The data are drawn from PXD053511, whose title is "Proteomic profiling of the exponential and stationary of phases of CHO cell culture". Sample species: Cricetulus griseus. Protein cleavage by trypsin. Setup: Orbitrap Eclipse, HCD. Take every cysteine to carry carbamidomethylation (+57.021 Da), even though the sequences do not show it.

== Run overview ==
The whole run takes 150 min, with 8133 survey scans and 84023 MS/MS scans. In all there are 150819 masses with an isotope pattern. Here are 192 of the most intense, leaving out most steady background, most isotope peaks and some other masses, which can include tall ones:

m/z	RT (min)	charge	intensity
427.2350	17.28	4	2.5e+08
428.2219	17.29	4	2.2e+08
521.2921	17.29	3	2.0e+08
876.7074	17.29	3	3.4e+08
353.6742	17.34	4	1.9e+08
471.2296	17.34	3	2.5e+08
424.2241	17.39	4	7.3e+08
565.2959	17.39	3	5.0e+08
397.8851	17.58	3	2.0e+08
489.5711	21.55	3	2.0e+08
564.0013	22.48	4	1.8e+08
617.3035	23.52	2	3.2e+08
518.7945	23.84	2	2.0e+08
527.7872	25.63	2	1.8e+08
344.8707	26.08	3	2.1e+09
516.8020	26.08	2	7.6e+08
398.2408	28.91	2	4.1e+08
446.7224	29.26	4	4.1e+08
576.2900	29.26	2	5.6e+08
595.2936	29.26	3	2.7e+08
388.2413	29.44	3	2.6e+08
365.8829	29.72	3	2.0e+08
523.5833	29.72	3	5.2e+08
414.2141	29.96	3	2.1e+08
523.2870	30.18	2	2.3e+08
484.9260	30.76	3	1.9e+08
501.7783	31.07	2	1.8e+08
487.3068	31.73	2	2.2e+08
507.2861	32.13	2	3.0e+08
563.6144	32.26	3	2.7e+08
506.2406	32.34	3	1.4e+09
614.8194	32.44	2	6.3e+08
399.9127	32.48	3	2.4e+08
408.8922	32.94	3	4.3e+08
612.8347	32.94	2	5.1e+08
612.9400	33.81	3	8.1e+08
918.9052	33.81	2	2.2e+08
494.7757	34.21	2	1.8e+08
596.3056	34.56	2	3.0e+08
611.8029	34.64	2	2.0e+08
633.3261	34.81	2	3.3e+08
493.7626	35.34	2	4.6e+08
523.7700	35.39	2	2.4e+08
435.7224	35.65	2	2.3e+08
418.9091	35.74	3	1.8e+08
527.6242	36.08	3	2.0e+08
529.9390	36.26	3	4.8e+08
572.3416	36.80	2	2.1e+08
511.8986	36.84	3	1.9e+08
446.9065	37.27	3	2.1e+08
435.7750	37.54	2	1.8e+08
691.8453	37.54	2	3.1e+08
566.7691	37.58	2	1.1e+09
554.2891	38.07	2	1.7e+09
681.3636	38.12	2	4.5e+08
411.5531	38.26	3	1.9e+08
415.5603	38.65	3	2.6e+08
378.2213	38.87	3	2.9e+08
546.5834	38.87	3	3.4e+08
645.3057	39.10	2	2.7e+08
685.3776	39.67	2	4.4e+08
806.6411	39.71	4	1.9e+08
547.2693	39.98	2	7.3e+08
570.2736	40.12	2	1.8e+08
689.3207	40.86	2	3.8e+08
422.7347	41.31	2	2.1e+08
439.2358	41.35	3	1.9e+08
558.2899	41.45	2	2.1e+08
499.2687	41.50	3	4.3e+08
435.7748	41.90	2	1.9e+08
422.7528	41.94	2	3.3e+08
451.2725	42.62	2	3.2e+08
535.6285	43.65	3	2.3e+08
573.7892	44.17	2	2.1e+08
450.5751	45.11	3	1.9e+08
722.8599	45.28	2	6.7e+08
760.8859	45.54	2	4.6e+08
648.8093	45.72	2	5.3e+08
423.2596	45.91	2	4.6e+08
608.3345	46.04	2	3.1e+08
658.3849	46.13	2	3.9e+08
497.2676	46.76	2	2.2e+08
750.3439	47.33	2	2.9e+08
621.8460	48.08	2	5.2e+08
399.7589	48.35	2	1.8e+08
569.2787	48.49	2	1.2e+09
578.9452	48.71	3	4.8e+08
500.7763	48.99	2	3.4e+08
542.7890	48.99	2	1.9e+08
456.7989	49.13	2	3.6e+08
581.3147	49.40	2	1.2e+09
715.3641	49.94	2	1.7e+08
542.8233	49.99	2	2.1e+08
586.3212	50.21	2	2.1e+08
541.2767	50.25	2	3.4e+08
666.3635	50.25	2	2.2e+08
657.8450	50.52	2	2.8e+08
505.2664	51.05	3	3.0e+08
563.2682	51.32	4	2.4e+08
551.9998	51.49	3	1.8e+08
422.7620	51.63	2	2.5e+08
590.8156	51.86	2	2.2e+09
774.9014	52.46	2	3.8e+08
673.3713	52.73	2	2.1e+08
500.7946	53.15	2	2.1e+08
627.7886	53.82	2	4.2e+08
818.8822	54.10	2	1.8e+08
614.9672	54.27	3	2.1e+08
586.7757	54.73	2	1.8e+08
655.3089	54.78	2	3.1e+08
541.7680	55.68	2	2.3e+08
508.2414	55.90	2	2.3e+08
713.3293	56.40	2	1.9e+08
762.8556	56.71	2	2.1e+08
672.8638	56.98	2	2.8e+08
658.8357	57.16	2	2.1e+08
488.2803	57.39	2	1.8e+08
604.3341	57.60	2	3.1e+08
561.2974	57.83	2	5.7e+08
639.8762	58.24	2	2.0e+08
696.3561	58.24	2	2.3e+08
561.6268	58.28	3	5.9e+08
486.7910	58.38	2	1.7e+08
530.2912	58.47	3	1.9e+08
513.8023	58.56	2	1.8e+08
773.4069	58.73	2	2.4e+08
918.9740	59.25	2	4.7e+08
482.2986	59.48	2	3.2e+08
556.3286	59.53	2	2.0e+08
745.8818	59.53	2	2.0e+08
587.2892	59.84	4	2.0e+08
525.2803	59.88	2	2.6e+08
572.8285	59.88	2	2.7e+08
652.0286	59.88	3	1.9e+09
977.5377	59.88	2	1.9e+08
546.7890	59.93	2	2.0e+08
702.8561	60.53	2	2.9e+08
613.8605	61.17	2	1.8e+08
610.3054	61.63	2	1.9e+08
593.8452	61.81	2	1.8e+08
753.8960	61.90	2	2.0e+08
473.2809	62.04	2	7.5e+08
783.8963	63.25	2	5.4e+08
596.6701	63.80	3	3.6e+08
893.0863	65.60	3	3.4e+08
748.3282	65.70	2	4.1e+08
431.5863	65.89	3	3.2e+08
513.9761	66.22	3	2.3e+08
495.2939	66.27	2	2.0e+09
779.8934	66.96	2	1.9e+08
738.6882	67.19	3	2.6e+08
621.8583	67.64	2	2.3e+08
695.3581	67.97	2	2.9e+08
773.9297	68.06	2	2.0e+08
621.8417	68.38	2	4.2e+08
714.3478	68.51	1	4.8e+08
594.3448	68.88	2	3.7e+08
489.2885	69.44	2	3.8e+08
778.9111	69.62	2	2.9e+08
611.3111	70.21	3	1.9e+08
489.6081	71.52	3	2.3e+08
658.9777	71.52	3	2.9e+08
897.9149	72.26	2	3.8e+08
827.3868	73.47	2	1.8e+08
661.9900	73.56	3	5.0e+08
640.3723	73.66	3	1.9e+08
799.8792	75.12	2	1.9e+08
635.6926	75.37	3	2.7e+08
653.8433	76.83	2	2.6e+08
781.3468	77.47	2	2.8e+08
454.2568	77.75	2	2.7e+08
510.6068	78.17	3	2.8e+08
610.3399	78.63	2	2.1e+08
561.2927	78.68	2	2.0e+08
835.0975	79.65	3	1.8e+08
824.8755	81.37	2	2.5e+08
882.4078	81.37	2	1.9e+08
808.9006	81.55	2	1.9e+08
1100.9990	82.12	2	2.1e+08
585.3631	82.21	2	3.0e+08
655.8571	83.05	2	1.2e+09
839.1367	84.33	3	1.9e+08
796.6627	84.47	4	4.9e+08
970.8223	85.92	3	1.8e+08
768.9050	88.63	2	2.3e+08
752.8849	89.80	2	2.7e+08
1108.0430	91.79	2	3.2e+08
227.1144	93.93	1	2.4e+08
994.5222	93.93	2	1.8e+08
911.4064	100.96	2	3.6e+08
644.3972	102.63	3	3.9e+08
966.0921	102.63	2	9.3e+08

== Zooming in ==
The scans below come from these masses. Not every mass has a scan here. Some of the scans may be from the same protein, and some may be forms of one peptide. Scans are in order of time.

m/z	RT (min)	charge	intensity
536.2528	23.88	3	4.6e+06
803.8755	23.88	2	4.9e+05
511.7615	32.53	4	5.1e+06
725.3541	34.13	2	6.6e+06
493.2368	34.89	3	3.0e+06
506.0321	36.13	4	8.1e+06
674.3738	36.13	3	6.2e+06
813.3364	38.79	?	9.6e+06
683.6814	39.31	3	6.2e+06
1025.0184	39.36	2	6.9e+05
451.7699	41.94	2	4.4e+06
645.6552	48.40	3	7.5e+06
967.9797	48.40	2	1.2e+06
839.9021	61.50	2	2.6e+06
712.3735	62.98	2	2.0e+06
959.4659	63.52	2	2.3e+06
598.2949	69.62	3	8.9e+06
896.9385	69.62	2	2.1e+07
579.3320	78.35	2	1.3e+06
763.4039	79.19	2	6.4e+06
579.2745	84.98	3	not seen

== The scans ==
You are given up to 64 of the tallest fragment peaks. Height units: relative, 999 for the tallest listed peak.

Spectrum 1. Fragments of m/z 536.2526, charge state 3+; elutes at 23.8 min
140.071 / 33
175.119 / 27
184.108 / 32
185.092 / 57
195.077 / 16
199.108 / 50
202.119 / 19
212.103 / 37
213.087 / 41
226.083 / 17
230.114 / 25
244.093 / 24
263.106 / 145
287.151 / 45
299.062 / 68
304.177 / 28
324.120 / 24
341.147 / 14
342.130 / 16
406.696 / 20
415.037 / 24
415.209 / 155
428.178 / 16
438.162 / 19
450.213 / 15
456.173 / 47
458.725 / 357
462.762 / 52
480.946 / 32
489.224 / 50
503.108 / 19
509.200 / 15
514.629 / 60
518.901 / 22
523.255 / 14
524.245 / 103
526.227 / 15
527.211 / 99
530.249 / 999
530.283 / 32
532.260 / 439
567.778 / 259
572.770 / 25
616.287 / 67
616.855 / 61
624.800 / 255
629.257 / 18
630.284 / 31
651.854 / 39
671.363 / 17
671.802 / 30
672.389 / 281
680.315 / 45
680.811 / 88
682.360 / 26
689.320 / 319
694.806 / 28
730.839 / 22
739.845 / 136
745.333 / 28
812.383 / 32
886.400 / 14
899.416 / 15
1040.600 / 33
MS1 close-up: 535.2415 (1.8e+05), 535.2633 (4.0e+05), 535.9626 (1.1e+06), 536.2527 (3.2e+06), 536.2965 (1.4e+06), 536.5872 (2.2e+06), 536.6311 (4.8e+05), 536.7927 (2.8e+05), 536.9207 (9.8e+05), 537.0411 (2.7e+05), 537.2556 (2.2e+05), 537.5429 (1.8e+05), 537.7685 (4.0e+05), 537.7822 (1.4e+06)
Interpreted peaks:
* 530.25 = precursor-H2O^3
* 532.26 = y9^2
* 458.73 = y8^2
* 689.32 = y12^2
* 567.78 = y10^2
* 624.80 = y11^2
* 415.21 = y7^2
* 739.85 = y13^2
* 527.21 = b5-NH3
* 680.81 = y12-NH3^2
* 616.29 = y11-NH3^2
* 185.09 = internal-SP
* 489.22 = y4
* 456.17 = b4-NH3
* 680.32 = y12-H2O^2
* 213.09 = b2-NH3
* 212.10 = b2-H2O
* 812.38 = y7-NH3
* 175.12 = y1
* 230.11 = b2
* 244.09 = internal-EN
* 730.84 = y13-H2O^2
* 406.70 = y7-NH3^2
* 202.12 = a2
* 226.08 = internal-EN-H2O
* 342.13 = b3-NH3
* 899.42 = y8-NH3
* 526.23 = b5-H2O
* 450.21 = y8-NH3^2
* 341.15 = b3-H2O
* 523.26 = y9-H2O^2
Sequence: QTENAFSPSRPGCR
Match probability: 99%
Protein: Caldesmon 1 (A0A8C2M0J2)

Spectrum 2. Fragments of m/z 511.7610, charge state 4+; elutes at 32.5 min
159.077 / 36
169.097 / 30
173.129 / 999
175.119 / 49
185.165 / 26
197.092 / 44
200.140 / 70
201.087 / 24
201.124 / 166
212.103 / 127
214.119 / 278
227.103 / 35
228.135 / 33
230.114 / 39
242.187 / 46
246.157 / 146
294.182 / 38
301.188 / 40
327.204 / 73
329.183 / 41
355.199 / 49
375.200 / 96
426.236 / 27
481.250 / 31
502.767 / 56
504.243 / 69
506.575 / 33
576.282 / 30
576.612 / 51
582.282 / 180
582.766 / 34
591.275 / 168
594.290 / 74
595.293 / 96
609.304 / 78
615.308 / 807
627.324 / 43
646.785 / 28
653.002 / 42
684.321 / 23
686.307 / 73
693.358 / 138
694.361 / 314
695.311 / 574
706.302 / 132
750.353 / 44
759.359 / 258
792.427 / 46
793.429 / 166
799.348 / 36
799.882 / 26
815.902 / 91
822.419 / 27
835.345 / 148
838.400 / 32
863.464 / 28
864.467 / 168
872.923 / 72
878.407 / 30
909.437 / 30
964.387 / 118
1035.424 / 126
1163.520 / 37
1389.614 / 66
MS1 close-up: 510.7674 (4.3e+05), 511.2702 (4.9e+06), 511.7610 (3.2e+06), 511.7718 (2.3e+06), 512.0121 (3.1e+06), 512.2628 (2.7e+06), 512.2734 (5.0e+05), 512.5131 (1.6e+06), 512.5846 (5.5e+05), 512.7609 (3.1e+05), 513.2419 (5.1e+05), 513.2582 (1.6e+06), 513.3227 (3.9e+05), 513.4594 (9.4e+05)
Interpreted peaks: no ion series assigned
Sequence: none found
A peptide near this m/z would explain some peaks: GTAVVNGEFK [z=2] - b2 159.08, b3 230.11, y2 294.18, b4 329.18, y5 594.29, y6 693.36, y7 792.43, y8 863.46

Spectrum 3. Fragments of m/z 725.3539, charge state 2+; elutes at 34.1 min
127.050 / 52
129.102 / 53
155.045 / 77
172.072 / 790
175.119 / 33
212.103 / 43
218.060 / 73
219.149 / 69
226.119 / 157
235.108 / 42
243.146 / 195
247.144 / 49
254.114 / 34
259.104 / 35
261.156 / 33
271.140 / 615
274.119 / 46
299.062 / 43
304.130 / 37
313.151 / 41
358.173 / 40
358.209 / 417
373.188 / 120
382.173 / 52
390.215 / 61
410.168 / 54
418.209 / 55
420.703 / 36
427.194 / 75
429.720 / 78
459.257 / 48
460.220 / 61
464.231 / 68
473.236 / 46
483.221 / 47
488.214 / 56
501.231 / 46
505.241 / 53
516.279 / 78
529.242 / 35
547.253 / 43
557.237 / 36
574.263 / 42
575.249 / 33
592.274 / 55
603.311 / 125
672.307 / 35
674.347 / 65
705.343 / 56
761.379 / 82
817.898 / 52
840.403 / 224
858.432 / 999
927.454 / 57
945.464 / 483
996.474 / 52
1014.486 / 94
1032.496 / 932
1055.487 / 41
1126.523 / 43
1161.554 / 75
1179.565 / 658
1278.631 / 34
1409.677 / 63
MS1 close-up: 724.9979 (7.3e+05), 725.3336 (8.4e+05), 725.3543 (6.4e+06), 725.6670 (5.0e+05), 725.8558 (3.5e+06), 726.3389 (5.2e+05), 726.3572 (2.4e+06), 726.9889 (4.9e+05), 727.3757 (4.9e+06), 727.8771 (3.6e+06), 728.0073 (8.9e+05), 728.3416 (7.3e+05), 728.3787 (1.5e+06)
Interpreted peaks:
* 858.43 = y9
* 1032.50 = y11
* 172.07 = b2
* 1179.57 = y12
* 271.14 = b3
* 945.46 = y10
* 358.21 = y3
* 243.15 = a3
* 603.31 = y6
* 1014.49 = y11-H2O
* 761.38 = y8
* 429.72 = y9^2
* 516.28 = y5
* 155.05 = b2-NH3
* 1161.55 = y12-H2O
* 219.15 = internal-VF-CO
* 464.23 = y10-H2O^2
* 674.35 = y7
* 390.22 = a4
* 927.45 = y10-H2O
* 488.21 = b5-NH3
* 418.21 = b4
* 592.27 = b6
* 129.10 = y1-H2O
* 505.24 = b5
* 247.14 = internal-VF
* 459.26 = y4
* 501.23 = internal-PSASGT
* 473.24 = y10^2
* 212.10 = internal-PN
* 235.11 = internal-FS
* 574.26 = b6-H2O
* 313.15 = internal-TPN
* 254.11 = b3-NH3
* 1278.63 = y13
* 261.16 = y2
* 575.25 = b6-NH3
Sequence: GNVFSSPSASGTPNK
Match probability: 99%
Protein: Caldesmon 1 (A0A8C2M0J2)

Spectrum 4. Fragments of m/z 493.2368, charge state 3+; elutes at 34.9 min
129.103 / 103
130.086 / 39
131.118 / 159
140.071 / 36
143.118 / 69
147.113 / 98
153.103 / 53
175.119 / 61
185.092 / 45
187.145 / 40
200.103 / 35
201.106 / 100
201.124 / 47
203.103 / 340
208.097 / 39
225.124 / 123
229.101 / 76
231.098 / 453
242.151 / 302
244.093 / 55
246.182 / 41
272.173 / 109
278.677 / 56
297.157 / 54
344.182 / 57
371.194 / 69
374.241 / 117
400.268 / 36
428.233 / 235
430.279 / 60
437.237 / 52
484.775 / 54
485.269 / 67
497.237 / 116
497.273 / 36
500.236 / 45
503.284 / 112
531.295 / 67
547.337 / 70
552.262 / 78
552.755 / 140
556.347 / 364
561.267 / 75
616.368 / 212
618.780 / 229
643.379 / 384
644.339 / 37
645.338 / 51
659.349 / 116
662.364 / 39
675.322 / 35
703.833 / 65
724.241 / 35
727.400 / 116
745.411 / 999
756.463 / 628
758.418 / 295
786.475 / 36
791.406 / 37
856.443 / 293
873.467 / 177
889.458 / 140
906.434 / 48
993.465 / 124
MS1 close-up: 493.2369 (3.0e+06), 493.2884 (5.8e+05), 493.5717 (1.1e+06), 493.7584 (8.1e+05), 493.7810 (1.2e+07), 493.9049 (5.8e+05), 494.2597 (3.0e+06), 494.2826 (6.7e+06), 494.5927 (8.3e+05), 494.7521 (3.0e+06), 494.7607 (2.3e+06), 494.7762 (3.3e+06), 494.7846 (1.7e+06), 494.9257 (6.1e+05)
Interpreted peaks:
* 242.15 = b3
* 618.78 = y10^2
* 552.76 = y9-NH3^2
* 993.47 = y8
* 497.24 = y8^2
* 272.17 = y2
* 552.26 = y9-H2O^2
* 561.27 = y9^2
* 547.34 = y4
* 703.83 = y12^2
* 175.12 = y1
* 645.34 = y5-NH3
* 906.43 = y7
* 662.36 = y5
* 791.41 = y6
* 400.27 = y3
* 675.32 = y11^2
Sequence: AGLDQSDEDFKPR
Match probability: 99%
Protein: Hexosyltransferase (Chpf2, A0A3L7H8B0)

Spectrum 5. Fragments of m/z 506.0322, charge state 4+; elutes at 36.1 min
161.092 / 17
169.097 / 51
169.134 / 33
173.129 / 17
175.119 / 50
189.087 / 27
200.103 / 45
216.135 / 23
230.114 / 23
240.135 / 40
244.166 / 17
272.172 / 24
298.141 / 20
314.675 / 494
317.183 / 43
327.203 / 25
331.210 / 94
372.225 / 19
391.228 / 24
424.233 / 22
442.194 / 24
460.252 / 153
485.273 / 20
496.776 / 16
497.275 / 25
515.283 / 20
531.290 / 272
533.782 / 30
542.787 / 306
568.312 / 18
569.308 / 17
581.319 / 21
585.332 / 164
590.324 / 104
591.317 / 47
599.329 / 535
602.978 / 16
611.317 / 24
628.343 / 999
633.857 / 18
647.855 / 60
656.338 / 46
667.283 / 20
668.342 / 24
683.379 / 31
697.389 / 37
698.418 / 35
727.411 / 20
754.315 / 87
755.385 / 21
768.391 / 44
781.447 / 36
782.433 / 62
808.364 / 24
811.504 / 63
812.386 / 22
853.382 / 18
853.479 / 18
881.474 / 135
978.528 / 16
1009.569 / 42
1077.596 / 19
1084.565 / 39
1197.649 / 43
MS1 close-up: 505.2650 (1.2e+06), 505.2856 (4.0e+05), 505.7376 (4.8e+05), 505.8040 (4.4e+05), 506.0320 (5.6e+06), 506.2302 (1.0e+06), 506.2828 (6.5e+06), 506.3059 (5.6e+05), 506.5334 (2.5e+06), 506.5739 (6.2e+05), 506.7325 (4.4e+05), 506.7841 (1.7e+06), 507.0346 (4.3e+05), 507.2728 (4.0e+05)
Interpreted peaks:
* 628.34 = y6
* 599.33 = b12^2
* 314.68 = y6^2
* 542.79 = b11^2
* 531.29 = y5
* 460.25 = y4
* 590.32 = b12-H2O^2
* 331.21 = y3
* 647.86 = b13^2
* 169.10 = internal-PA
* 175.12 = y1
* 317.18 = b3
* 1197.65 = b12
* 240.14 = internal-PAA
* 1084.57 = b11
* 697.39 = b14^2
* 533.78 = b11-H2O^2
* 189.09 = b2
* 497.28 = b5-H2O
* 327.20 = internal-KPT
* 442.19 = internal-PAASD
* 611.32 = y6-NH3
* 230.11 = internal-AAS
* 216.14 = internal-SK
* 298.14 = internal-PAE
* 515.28 = b5
* 727.41 = y7
* 485.27 = b10^2
* 161.09 = a2
Sequence: TSKPTKPAASDLPVPAEGVR
Match probability: 99%
Protein: Caldesmon 1 (A0A8C2M0J2)

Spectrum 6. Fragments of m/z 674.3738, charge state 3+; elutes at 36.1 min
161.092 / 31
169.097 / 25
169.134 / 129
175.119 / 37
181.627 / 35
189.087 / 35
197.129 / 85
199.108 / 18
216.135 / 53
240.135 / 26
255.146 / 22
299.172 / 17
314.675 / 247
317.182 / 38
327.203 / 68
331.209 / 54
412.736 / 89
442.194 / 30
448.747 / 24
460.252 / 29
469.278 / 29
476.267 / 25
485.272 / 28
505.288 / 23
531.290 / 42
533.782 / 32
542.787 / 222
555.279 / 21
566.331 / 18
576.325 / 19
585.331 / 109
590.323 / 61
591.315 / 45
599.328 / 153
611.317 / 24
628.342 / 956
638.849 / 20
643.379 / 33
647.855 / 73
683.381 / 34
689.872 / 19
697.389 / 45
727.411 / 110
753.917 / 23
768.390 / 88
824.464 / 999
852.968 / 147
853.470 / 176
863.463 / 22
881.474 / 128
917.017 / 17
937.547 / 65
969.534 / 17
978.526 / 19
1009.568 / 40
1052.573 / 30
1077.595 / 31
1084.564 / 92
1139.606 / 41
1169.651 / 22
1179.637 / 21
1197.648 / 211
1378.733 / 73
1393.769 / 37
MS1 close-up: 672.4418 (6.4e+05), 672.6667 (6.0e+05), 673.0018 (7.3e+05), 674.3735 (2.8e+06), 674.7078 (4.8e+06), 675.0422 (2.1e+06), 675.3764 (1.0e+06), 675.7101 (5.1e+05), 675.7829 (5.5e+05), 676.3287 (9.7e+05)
Same neutral mass as scan 5, in a different charge state and at about the same time. Recurring here: scan 5's b14^2, y1, y3, y4, y5, y6, y6^2 and y7.
Interpreted peaks:
* 824.46 = y8
* 628.34 = y6
* 314.68 = y6^2
* 542.79 = b11^2
* 1197.65 = b12
* 853.47 = y17^2+i
* 599.33 = b12^2
* 852.97 = y17^2
* 169.13 = internal-PV-CO
* 727.41 = y7
* 1084.56 = b11
* 412.74 = y8^2
* 197.13 = internal-PV
* 1378.73 = y14
* 647.86 = b13^2
* 327.20 = internal-KPT
* 937.55 = y9
* 590.32 = b12-H2O^2
* 331.21 = y3
* 216.14 = internal-SK
* 697.39 = b14^2
* 531.29 = y5
* 1139.61 = y11
* 317.18 = b3
* 1393.77 = b14
* 175.12 = y1
* 189.09 = b2
* 643.38 = b6
* 533.78 = b11-H2O^2
* 161.09 = a2
* 1052.57 = y10
* 442.19 = internal-PAASD
* 460.25 = y4
* 469.28 = y9^2
* 485.27 = b10^2
* 240.14 = internal-PAA
* 169.10 = internal-PA
* 476.27 = b10-H2O^2
* 611.32 = y6-NH3
* 753.92 = y15^2
* 1169.65 = a12
* 555.28 = internal-PAASDL
* 1179.64 = b12-H2O
* 638.85 = b13-H2O^2
* 689.87 = y14^2
* 199.11 = b4-NH3^2
* 566.33 = internal-PTKPAA
* 299.17 = b3-H2O
* 917.02 = y18^2
* 969.53 = b10
Sequence: TSKPTKPAASDLPVPAEGVR
Match probability: 99%
Protein: Caldesmon 1 (A0A8C2M0J2)

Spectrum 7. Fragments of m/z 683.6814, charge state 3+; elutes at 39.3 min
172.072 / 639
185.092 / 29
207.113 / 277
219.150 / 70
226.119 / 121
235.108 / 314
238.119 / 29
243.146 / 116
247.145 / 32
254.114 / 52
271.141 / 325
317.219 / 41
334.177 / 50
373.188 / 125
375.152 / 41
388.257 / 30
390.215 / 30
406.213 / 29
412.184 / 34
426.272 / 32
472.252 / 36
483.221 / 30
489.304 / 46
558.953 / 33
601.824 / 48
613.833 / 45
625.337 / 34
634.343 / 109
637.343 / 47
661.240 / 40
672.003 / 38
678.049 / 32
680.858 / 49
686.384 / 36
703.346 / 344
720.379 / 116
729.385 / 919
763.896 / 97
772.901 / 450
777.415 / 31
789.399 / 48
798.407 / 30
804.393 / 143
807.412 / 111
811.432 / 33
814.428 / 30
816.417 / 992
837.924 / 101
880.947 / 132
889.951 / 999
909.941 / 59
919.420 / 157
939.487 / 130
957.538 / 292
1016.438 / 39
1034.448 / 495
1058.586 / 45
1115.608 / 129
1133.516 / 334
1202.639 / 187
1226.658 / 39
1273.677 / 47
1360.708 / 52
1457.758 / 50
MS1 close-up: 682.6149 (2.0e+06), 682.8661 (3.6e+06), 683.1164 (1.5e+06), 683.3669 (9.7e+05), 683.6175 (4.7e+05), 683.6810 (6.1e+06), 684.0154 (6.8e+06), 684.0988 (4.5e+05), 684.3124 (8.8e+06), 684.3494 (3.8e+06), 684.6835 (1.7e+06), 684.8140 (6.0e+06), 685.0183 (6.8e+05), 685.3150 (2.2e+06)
Relative to scan 3, this peptide measures about 599.33 Da heavier. The peaks in common include scan 3's b2 and b3. Moved by the same mass: scan 3's y3 to 957.54 (y9 here), y4 to 1058.59 (y10 here), y5 to 1115.61 (y11 here), y6 to 1202.64 (y12 here), y7 to 1273.68 (y13 here).
Interpreted peaks:
* 889.95 = y18^2
* 816.42 = y17^2
* 729.39 = y15^2
* 172.07 = b2
* 772.90 = y16^2
* 271.14 = b3
* 235.11 = internal-FS
* 957.54 = y9
* 207.11 = internal-FS-CO
* 1202.64 = y12
* 880.95 = y18-H2O^2
* 939.49 = y19^2
* 1115.61 = y11
* 720.38 = y15-H2O^2
* 243.15 = a3
* 807.41 = y17-H2O^2
* 763.90 = y16-H2O^2
* 219.15 = internal-VF-CO
* 1360.71 = y14
* 254.11 = b3-NH3
* 1457.76 = y15
* 334.18 = internal-VFS
* 680.86 = y14^2
* 601.82 = y12^2
* 637.34 = y13^2
* 1273.68 = y13
* 489.30 = y5
* 1058.59 = y10
* 317.22 = y3
* 247.15 = internal-VF
* 388.26 = y4
* 185.09 = internal-SP
Sequence: GNVFSSPSASGTPNKETAGLK
Match probability: 99%
Protein: Caldesmon 1 (A0A8C2M0J2)

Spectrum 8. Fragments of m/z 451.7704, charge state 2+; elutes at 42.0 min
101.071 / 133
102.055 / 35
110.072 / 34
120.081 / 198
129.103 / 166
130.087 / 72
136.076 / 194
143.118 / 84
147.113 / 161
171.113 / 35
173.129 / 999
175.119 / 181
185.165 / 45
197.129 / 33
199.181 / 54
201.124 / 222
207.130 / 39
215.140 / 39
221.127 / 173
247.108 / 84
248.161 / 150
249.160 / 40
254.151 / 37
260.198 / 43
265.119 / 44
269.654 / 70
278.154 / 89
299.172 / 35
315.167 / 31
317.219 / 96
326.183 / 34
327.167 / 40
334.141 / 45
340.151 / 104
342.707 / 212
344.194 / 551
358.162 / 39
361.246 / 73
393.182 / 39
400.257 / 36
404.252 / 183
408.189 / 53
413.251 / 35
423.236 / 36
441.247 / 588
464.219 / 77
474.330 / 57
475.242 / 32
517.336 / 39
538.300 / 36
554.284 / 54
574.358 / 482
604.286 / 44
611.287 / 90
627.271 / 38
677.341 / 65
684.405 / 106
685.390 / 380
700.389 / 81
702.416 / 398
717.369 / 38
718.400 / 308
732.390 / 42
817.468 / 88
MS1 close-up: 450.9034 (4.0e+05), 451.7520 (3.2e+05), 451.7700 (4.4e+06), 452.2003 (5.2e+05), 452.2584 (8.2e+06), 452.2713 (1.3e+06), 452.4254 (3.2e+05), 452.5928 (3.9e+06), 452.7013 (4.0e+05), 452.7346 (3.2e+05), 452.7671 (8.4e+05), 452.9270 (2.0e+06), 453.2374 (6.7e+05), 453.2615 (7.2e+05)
Interpreted peaks:
* 173.13 = a2
* 574.36 = y6
* 702.42 = y7
* 685.39 = y7-NH3
* 201.12 = b2
* 342.71 = y7-H2O^2
* 404.25 = y4
* 129.10 = y1-H2O
* 147.11 = y1
* 101.07 = imm Q
* 684.41 = y7-H2O
* 317.22 = y3
* 143.12 = internal-GI-CO
* 130.09 = y1-NH3
* 260.20 = y2
* 517.34 = y5
* 299.17 = internal-LQG
* 171.11 = internal-GI
* 315.17 = internal-GISG
Sequence: SLQGISGLK
Match probability: 99%
Protein: Serine palmitoyltransferase 1 (SPTLC1, O54695)

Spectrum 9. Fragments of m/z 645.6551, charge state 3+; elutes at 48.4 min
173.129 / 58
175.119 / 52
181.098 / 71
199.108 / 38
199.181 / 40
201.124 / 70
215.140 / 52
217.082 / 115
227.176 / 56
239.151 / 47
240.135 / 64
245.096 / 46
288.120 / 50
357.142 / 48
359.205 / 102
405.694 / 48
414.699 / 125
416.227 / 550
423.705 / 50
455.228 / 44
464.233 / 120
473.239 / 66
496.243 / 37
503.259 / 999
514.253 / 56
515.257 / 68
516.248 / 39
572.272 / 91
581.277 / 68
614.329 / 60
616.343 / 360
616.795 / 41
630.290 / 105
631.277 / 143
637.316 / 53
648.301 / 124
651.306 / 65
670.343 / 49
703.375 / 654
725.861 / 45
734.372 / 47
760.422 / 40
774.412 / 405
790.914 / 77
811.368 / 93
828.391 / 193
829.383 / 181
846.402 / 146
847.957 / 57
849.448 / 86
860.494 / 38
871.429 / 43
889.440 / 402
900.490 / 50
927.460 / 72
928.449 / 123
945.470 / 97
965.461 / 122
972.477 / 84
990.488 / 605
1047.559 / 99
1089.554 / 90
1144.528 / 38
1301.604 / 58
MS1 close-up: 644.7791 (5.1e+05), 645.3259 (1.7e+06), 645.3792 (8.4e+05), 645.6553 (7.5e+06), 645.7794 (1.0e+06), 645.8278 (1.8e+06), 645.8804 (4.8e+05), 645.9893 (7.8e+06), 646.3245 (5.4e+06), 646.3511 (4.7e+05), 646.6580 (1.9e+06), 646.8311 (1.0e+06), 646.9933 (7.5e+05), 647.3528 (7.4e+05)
Interpreted peaks:
* 503.26 = y5
* 703.38 = y7
* 990.49 = y10
* 416.23 = y4
* 774.41 = y8
* 889.44 = y9
* 616.34 = y6
* 828.39 = b7-H2O
* 829.38 = b7-NH3
* 846.40 = b7
* 631.28 = b5-NH3
* 414.70 = b7-H2O^2
* 648.30 = b5
* 928.45 = b8-NH3
* 464.23 = b8-H2O^2
* 217.08 = internal-TD
* 630.29 = b5-H2O
* 359.21 = y3
* 945.47 = b8
* 572.27 = b10-H2O^2
* 1089.55 = y11
* 972.48 = y10-H2O
* 927.46 = b8-H2O
* 181.10 = internal-PT-H2O
* 201.12 = internal-TV
* 581.28 = b10^2
* 473.24 = b8^2
* 651.31 = b12-H2O^2
* 240.14 = b2-NH3
* 1301.60 = b12-H2O
* 173.13 = internal-TV-CO
* 514.25 = internal-PTVTD
* 175.12 = y1
* 423.71 = b7^2
* 288.12 = internal-TDA
* 239.15 = b2-H2O
* 871.43 = y9-H2O
* 616.80 = b11^2
* 516.25 = b4-NH3
* 199.11 = internal-PT
* 1144.53 = b10-NH3
Sequence: QKEFDPTVTDASLSGPSR
Match probability: 99%
Protein: Caldesmon 1 (A0A8C2M0J2)

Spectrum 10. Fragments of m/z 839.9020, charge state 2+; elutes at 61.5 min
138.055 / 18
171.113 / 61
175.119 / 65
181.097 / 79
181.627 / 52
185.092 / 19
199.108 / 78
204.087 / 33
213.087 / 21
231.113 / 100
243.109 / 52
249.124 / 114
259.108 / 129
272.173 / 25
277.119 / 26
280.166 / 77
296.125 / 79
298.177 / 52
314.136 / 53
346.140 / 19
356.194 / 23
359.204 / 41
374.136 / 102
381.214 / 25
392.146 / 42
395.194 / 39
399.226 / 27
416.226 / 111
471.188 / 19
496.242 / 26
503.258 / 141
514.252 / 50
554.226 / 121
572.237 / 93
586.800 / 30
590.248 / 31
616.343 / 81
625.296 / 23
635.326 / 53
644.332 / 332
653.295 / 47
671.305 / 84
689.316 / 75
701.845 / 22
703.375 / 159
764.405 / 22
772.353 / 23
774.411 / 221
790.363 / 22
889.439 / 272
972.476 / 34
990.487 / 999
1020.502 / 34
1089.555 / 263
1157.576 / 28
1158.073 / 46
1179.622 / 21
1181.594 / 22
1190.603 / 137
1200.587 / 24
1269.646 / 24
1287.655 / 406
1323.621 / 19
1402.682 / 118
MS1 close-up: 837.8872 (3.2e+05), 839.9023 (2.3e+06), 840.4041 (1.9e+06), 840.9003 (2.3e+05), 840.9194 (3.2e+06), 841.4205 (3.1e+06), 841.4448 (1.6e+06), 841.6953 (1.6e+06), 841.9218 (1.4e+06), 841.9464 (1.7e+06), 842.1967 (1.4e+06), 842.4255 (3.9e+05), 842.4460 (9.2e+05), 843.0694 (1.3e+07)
Against scan 9, this peptide measures about 256.15 Da lighter. The peaks in common include that scan's y4, y5, y6, y7, y8, y9, y10 and y11. Shifted by that mass: scan 9's b5 to 392.15 (b3 here), b7 to 590.25 (b5 here), b8 to 689.32 (b6 here).
Interpreted peaks:
* 990.49 = y10
* 1287.66 = y13
* 644.33 = y13^2
* 889.44 = y9
* 1089.56 = y11
* 774.41 = y8
* 703.38 = y7
* 503.26 = y5
* 1190.60 = y12
* 259.11 = b2-H2O
* 1402.68 = y14
* 249.12 = a2
* 416.23 = y4
* 374.14 = b3-H2O
* 572.24 = b5-H2O
* 671.31 = b6-H2O
* 616.34 = y6
* 181.10 = internal-PT-H2O
* 296.13 = internal-DPT-H2O
* 199.11 = internal-PT
* 280.17 = internal-PTV-H2O
* 689.32 = b6
* 175.12 = y1
* 171.11 = internal-PT-CO
* 635.33 = y13-H2O^2
* 314.14 = internal-DPT
* 298.18 = internal-PTV
* 514.25 = internal-PTVTD
* 392.15 = b3
* 359.20 = y3
* 972.48 = y10-H2O
* 590.25 = b5
* 586.80 = y12-H2O^2
* 399.23 = internal-PTVT
* 277.12 = b2
* 1269.65 = y13-H2O
* 772.35 = b7-H2O
* 790.36 = b7
* 701.85 = y14^2
* 213.09 = internal-DP
* 471.19 = b4-H2O
* 185.09 = internal-PS
Sequence: EFDPTVTDASLSGPSR
Match probability: 99%
Protein: Caldesmon 1 (A0A8C2M0J2)

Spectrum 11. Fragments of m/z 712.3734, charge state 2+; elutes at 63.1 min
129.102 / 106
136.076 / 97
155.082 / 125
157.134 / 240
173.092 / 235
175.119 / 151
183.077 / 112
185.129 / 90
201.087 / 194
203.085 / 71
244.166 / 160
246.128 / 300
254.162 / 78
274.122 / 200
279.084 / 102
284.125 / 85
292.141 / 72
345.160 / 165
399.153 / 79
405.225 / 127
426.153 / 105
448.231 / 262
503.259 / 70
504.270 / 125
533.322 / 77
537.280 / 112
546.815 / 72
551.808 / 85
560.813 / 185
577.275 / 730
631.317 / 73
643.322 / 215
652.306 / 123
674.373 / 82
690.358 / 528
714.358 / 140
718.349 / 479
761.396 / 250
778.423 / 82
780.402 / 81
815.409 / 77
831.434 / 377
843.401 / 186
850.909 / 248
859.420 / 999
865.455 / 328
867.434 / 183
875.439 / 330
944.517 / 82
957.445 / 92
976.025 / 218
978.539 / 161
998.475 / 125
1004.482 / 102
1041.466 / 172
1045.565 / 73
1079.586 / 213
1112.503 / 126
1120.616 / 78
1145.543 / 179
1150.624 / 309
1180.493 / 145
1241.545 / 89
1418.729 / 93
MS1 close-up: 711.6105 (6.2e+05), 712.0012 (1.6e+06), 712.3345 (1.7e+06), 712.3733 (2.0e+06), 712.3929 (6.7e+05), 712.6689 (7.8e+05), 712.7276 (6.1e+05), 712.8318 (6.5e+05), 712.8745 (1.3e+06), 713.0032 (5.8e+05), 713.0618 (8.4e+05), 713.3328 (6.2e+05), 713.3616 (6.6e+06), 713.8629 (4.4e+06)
Interpreted peaks:
* 865.46 = y7
* 1150.62 = y10
* 246.13 = a2
* 448.23 = y3-H2O
* 761.40 = y6-NH3
* 1079.59 = y9
* 274.12 = b2
* 345.16 = b3
* 978.54 = y8
* 175.12 = y1
* 537.28 = y4
* 136.08 = imm Y
* 778.42 = y6
Sequence: CLATLSQIAYQR
Match probability: 99%
Protein: Caldesmon 1 (A0A8C2M0J2)
Probable second peptide in the scan: ALPGHLKPFETLLSQNQGGK [z=3] - b2 185.13, y5 503.26, y6 631.32, y7 718.35, y8 831.43, y9 944.52, y10 1045.57, y13 1418.73

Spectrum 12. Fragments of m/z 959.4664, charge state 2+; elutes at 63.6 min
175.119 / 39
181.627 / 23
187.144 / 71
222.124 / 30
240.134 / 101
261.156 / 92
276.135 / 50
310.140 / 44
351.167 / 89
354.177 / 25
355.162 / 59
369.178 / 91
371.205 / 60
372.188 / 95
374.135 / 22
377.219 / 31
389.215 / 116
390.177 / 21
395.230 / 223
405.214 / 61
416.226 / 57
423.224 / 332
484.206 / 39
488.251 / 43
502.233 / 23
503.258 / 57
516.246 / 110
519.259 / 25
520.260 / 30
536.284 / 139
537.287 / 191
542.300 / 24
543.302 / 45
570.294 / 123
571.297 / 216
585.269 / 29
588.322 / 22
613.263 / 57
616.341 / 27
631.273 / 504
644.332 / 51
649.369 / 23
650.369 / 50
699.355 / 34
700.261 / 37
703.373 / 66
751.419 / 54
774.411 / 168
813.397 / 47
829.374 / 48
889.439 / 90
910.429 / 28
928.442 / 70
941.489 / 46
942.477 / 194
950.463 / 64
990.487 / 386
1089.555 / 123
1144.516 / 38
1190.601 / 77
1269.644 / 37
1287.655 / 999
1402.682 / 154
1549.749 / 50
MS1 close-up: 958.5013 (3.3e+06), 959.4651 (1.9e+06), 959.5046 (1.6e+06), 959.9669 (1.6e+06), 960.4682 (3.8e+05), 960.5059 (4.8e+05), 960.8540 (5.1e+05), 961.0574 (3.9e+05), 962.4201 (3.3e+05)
Relative to scan 9, this peptide measures about 17.03 Da lighter. Shared peaks include scan 9's y4, y5, y6, y7, y8, y9, y10 and y11. Shifted by that mass: that scan's b5 to 631.27, b7 to 829.37, b8 to 928.44.
Interpreted peaks:
* 1287.66 = y13
* 631.27 = b5
* 990.49 = y10
* 774.41 = y8
* 1402.68 = y14
* 1089.56 = y11
* 516.25 = b4
* 240.13 = b2
* 369.18 = b3
* 889.44 = y9
* 351.17 = b3-H2O
* 1190.60 = y12
* 928.44 = b8
* 703.37 = y7
* 950.46 = precursor-H2O^2
* 405.21 = internal-KEF
* 503.26 = y5
* 613.26 = b5-H2O
* 416.23 = y4
* 644.33 = y13^2
* 1549.75 = y15
* 829.37 = b7
* 488.25 = a4
* 175.12 = y1
* 1144.52 = b10
* 1269.64 = y13-H2O
* 222.12 = b2-H2O
* 910.43 = b8-H2O
* 616.34 = y6
Sequence: [Gln->pyro-Glu]-QKEFDPTVTDASLSGPSR
Match probability: 99%
Protein: Caldesmon 1 (A0A8C2M0J2)

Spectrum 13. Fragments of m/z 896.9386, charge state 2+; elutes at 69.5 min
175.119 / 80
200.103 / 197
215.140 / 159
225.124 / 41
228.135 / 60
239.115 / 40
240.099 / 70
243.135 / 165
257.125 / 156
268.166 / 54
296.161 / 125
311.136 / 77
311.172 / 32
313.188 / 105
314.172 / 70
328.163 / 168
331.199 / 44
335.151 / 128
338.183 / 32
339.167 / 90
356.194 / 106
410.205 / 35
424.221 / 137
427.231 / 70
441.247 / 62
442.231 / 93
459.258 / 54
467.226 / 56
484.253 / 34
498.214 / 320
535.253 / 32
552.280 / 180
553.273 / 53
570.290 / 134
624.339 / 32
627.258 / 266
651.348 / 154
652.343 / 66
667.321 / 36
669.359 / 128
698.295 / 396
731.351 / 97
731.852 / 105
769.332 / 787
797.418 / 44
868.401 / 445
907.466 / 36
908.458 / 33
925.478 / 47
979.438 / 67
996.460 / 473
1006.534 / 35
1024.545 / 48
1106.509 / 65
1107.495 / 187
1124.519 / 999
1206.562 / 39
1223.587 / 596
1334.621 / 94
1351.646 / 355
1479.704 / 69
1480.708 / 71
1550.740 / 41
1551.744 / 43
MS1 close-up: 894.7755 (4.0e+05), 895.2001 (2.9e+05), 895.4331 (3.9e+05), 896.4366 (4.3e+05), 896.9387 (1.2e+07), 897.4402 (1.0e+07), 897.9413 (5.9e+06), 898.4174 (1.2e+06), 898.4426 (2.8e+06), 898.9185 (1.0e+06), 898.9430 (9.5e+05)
Interpreted peaks:
* 1124.52 = y9
* 769.33 = y6
* 1223.59 = y10
* 996.46 = y8
* 868.40 = y7
* 698.30 = y5
* 1351.65 = y11
* 498.21 = y3
* 627.26 = y4
* 200.10 = internal-AQ
* 1107.50 = y9-NH3
* 552.28 = b5-H2O
* 328.16 = internal-AQQ
* 243.14 = b2
* 215.14 = a2
* 257.13 = internal-QQ
* 651.35 = b6-H2O
* 424.22 = b4-H2O
* 570.29 = b5
* 335.15 = y2
* 669.36 = b6
* 296.16 = b3-H2O
* 356.19 = internal-QQV
* 313.19 = internal-LAQ
* 731.85 = y12-H2O^2+i
* 731.35 = y12-H2O^2
* 1334.62 = y11-NH3
* 442.23 = b4
* 175.12 = y1
* 1480.71 = y12+i
* 314.17 = b3
* 427.23 = internal-AQQV
* 1479.70 = y12
* 979.44 = y8-NH3
* 1106.51 = y9-H2O
* 441.25 = internal-LAQQ
* 228.14 = internal-QV
* 1024.55 = b9
* 925.48 = b8
* 797.42 = b7
* 1551.74 = y13+i
* 1550.74 = y13
* 225.12 = b2-H2O
* 1206.56 = y10-NH3
* 907.47 = b8-H2O
* 667.32 = y11-H2O^2
* 1006.53 = b9-H2O
* 484.25 = internal-QQVQ
* 908.46 = b8-NH3
Sequence: ELAQQVQQVAAEYCR
Match probability: 99%
Protein: Probable ATP-dependent RNA helicase DDX5 (Ddx5, G3HCT4)

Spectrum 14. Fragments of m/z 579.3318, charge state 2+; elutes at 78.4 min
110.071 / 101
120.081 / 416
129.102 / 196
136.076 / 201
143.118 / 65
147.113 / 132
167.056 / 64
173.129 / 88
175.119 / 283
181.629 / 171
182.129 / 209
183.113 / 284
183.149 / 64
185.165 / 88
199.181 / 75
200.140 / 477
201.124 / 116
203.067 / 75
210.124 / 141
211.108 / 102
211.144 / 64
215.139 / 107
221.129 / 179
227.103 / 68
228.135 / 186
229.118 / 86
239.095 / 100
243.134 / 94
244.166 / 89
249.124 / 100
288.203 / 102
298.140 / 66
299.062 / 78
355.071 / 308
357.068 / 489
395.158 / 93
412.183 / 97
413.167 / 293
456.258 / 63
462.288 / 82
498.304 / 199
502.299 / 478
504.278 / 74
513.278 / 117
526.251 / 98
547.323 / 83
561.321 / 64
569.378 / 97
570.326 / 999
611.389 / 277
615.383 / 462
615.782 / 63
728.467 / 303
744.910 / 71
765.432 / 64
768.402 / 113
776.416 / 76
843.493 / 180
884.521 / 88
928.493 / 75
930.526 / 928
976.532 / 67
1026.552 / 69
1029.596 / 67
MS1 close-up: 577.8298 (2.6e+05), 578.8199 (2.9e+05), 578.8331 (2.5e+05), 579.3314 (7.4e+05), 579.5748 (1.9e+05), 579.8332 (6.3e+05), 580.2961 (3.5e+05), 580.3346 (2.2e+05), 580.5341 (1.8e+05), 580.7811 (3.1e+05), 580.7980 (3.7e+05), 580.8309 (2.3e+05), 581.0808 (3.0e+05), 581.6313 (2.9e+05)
Interpreted peaks:
* 570.33 = precursor-H2O^2
* 930.53 = y8
* 502.30 = y4
* 200.14 = a2
* 615.38 = y5
* 728.47 = y6
* 413.17 = b4-NH3
* 175.12 = y1
* 228.14 = b2
* 843.49 = y7
* 210.12 = b2-H2O
* 201.12 = internal-DL-CO
* 288.20 = y2
* 211.11 = b2-NH3
* 526.25 = b5-NH3
* 412.18 = b4-H2O
* 229.12 = internal-DL
* 203.07 = internal-SD
* 1029.60 = y9
* 298.14 = b3-NH3
Sequence: QVSDLIS[Formyl]VLR
Match probability: 90%
Protein: Probable ATP-dependent RNA helicase DDX5 (Ddx5, G3HCT4)

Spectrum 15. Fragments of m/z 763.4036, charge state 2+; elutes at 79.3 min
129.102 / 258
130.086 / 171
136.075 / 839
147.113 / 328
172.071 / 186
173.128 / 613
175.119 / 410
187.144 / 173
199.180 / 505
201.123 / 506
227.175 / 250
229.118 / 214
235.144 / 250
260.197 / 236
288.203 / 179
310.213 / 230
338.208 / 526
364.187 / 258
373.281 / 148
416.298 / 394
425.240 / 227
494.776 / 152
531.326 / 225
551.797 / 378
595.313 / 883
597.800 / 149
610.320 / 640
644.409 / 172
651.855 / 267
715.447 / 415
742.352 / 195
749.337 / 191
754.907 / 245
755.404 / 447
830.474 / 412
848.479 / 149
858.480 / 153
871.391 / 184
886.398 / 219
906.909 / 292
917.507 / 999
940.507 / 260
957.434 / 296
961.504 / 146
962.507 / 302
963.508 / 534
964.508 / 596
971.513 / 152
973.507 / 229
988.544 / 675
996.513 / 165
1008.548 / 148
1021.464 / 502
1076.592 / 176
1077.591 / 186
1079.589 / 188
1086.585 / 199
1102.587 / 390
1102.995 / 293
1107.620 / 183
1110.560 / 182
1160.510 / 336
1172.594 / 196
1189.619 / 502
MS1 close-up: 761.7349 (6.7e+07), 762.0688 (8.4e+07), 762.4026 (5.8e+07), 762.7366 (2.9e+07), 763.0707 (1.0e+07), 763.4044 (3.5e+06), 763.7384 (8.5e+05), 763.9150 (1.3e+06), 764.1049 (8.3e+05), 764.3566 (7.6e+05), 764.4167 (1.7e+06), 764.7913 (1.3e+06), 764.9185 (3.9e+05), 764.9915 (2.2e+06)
Interpreted peaks: no ion series assigned
Sequence: no reliable match

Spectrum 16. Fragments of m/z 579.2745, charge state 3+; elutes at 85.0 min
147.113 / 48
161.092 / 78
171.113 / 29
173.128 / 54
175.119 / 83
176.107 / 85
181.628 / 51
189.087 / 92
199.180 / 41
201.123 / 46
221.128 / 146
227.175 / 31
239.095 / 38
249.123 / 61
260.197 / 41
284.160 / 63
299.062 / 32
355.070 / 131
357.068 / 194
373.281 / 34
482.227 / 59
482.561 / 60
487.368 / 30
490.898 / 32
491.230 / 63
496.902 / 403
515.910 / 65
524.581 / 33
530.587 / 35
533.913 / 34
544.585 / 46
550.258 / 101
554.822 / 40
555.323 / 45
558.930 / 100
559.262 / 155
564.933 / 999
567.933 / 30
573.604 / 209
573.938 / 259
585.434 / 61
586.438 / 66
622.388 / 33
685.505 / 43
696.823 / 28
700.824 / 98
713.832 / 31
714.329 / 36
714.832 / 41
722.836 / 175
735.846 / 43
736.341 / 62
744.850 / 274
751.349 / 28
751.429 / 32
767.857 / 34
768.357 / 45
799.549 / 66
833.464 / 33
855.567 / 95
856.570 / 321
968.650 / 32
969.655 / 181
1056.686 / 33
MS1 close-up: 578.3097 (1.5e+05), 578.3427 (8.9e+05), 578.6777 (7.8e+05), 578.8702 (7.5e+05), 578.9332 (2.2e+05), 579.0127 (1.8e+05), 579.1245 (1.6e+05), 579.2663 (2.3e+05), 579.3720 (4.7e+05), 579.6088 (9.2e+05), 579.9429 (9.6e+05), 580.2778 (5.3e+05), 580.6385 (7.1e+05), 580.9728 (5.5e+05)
Interpreted peaks: no ion series assigned
Sequence: no confident match

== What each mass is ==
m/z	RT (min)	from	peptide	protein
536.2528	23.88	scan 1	QTENAFSPSRPGCR	Caldesmon 1 (A0A8C2M0J2)
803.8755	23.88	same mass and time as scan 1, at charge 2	QTENAFSPSRPGCR	Caldesmon 1 (A0A8C2M0J2)
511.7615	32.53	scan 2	unknown	-
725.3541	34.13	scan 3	GNVFSSPSASGTPNK	Caldesmon 1 (A0A8C2M0J2)
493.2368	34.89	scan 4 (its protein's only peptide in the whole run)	AGLDQSDEDFKPR	Chpf2 (rests on one peptide)
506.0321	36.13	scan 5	TSKPTKPAASDLPVPAEGVR	Caldesmon 1 (A0A8C2M0J2)
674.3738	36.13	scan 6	TSKPTKPAASDLPVPAEGVR	Caldesmon 1 (A0A8C2M0J2)
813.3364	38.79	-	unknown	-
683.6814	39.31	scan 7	GNVFSSPSASGTPNKETAGLK	Caldesmon 1 (A0A8C2M0J2)
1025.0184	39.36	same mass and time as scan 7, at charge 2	GNVFSSPSASGTPNKETAGLK	Caldesmon 1 (A0A8C2M0J2)
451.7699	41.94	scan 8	SLQGISGLK	SPTLC1
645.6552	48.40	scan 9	QKEFDPTVTDASLSGPSR	Caldesmon 1 (A0A8C2M0J2)
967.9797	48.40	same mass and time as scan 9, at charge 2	QKEFDPTVTDASLSGPSR	Caldesmon 1 (A0A8C2M0J2)
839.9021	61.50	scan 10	EFDPTVTDASLSGPSR	Caldesmon 1 (A0A8C2M0J2)
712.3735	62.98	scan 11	CLATLSQIAYQR	Caldesmon 1 (A0A8C2M0J2)
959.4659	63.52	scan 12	[Gln->pyro-Glu]-QKEFDPTVTDASLSGPSR	Caldesmon 1 (A0A8C2M0J2)
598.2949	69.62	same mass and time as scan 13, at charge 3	ELAQQVQQVAAEYCR	Ddx5
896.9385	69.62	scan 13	ELAQQVQQVAAEYCR	Ddx5
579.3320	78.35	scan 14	QVSDLIS[Formyl]VLR	Ddx5
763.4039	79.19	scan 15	unknown	-
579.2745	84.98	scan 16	unknown	-

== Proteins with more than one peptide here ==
- Scans 1, 3, 5, 6, 7, 9, 10, 11 and 12: 7 peptides of Caldesmon 1 (A0A8C2M0J2). These scans cover residues 12-23, 112-129, 242-255, 428-447 and 456-476 of its 530 residues.
- Scans 13 and 14: 2 peptides of Probable ATP-dependent RNA helicase DDX5 (Ddx5, G3HCT4). These scans cover residues 178-192 and 452-461 of its 615 residues.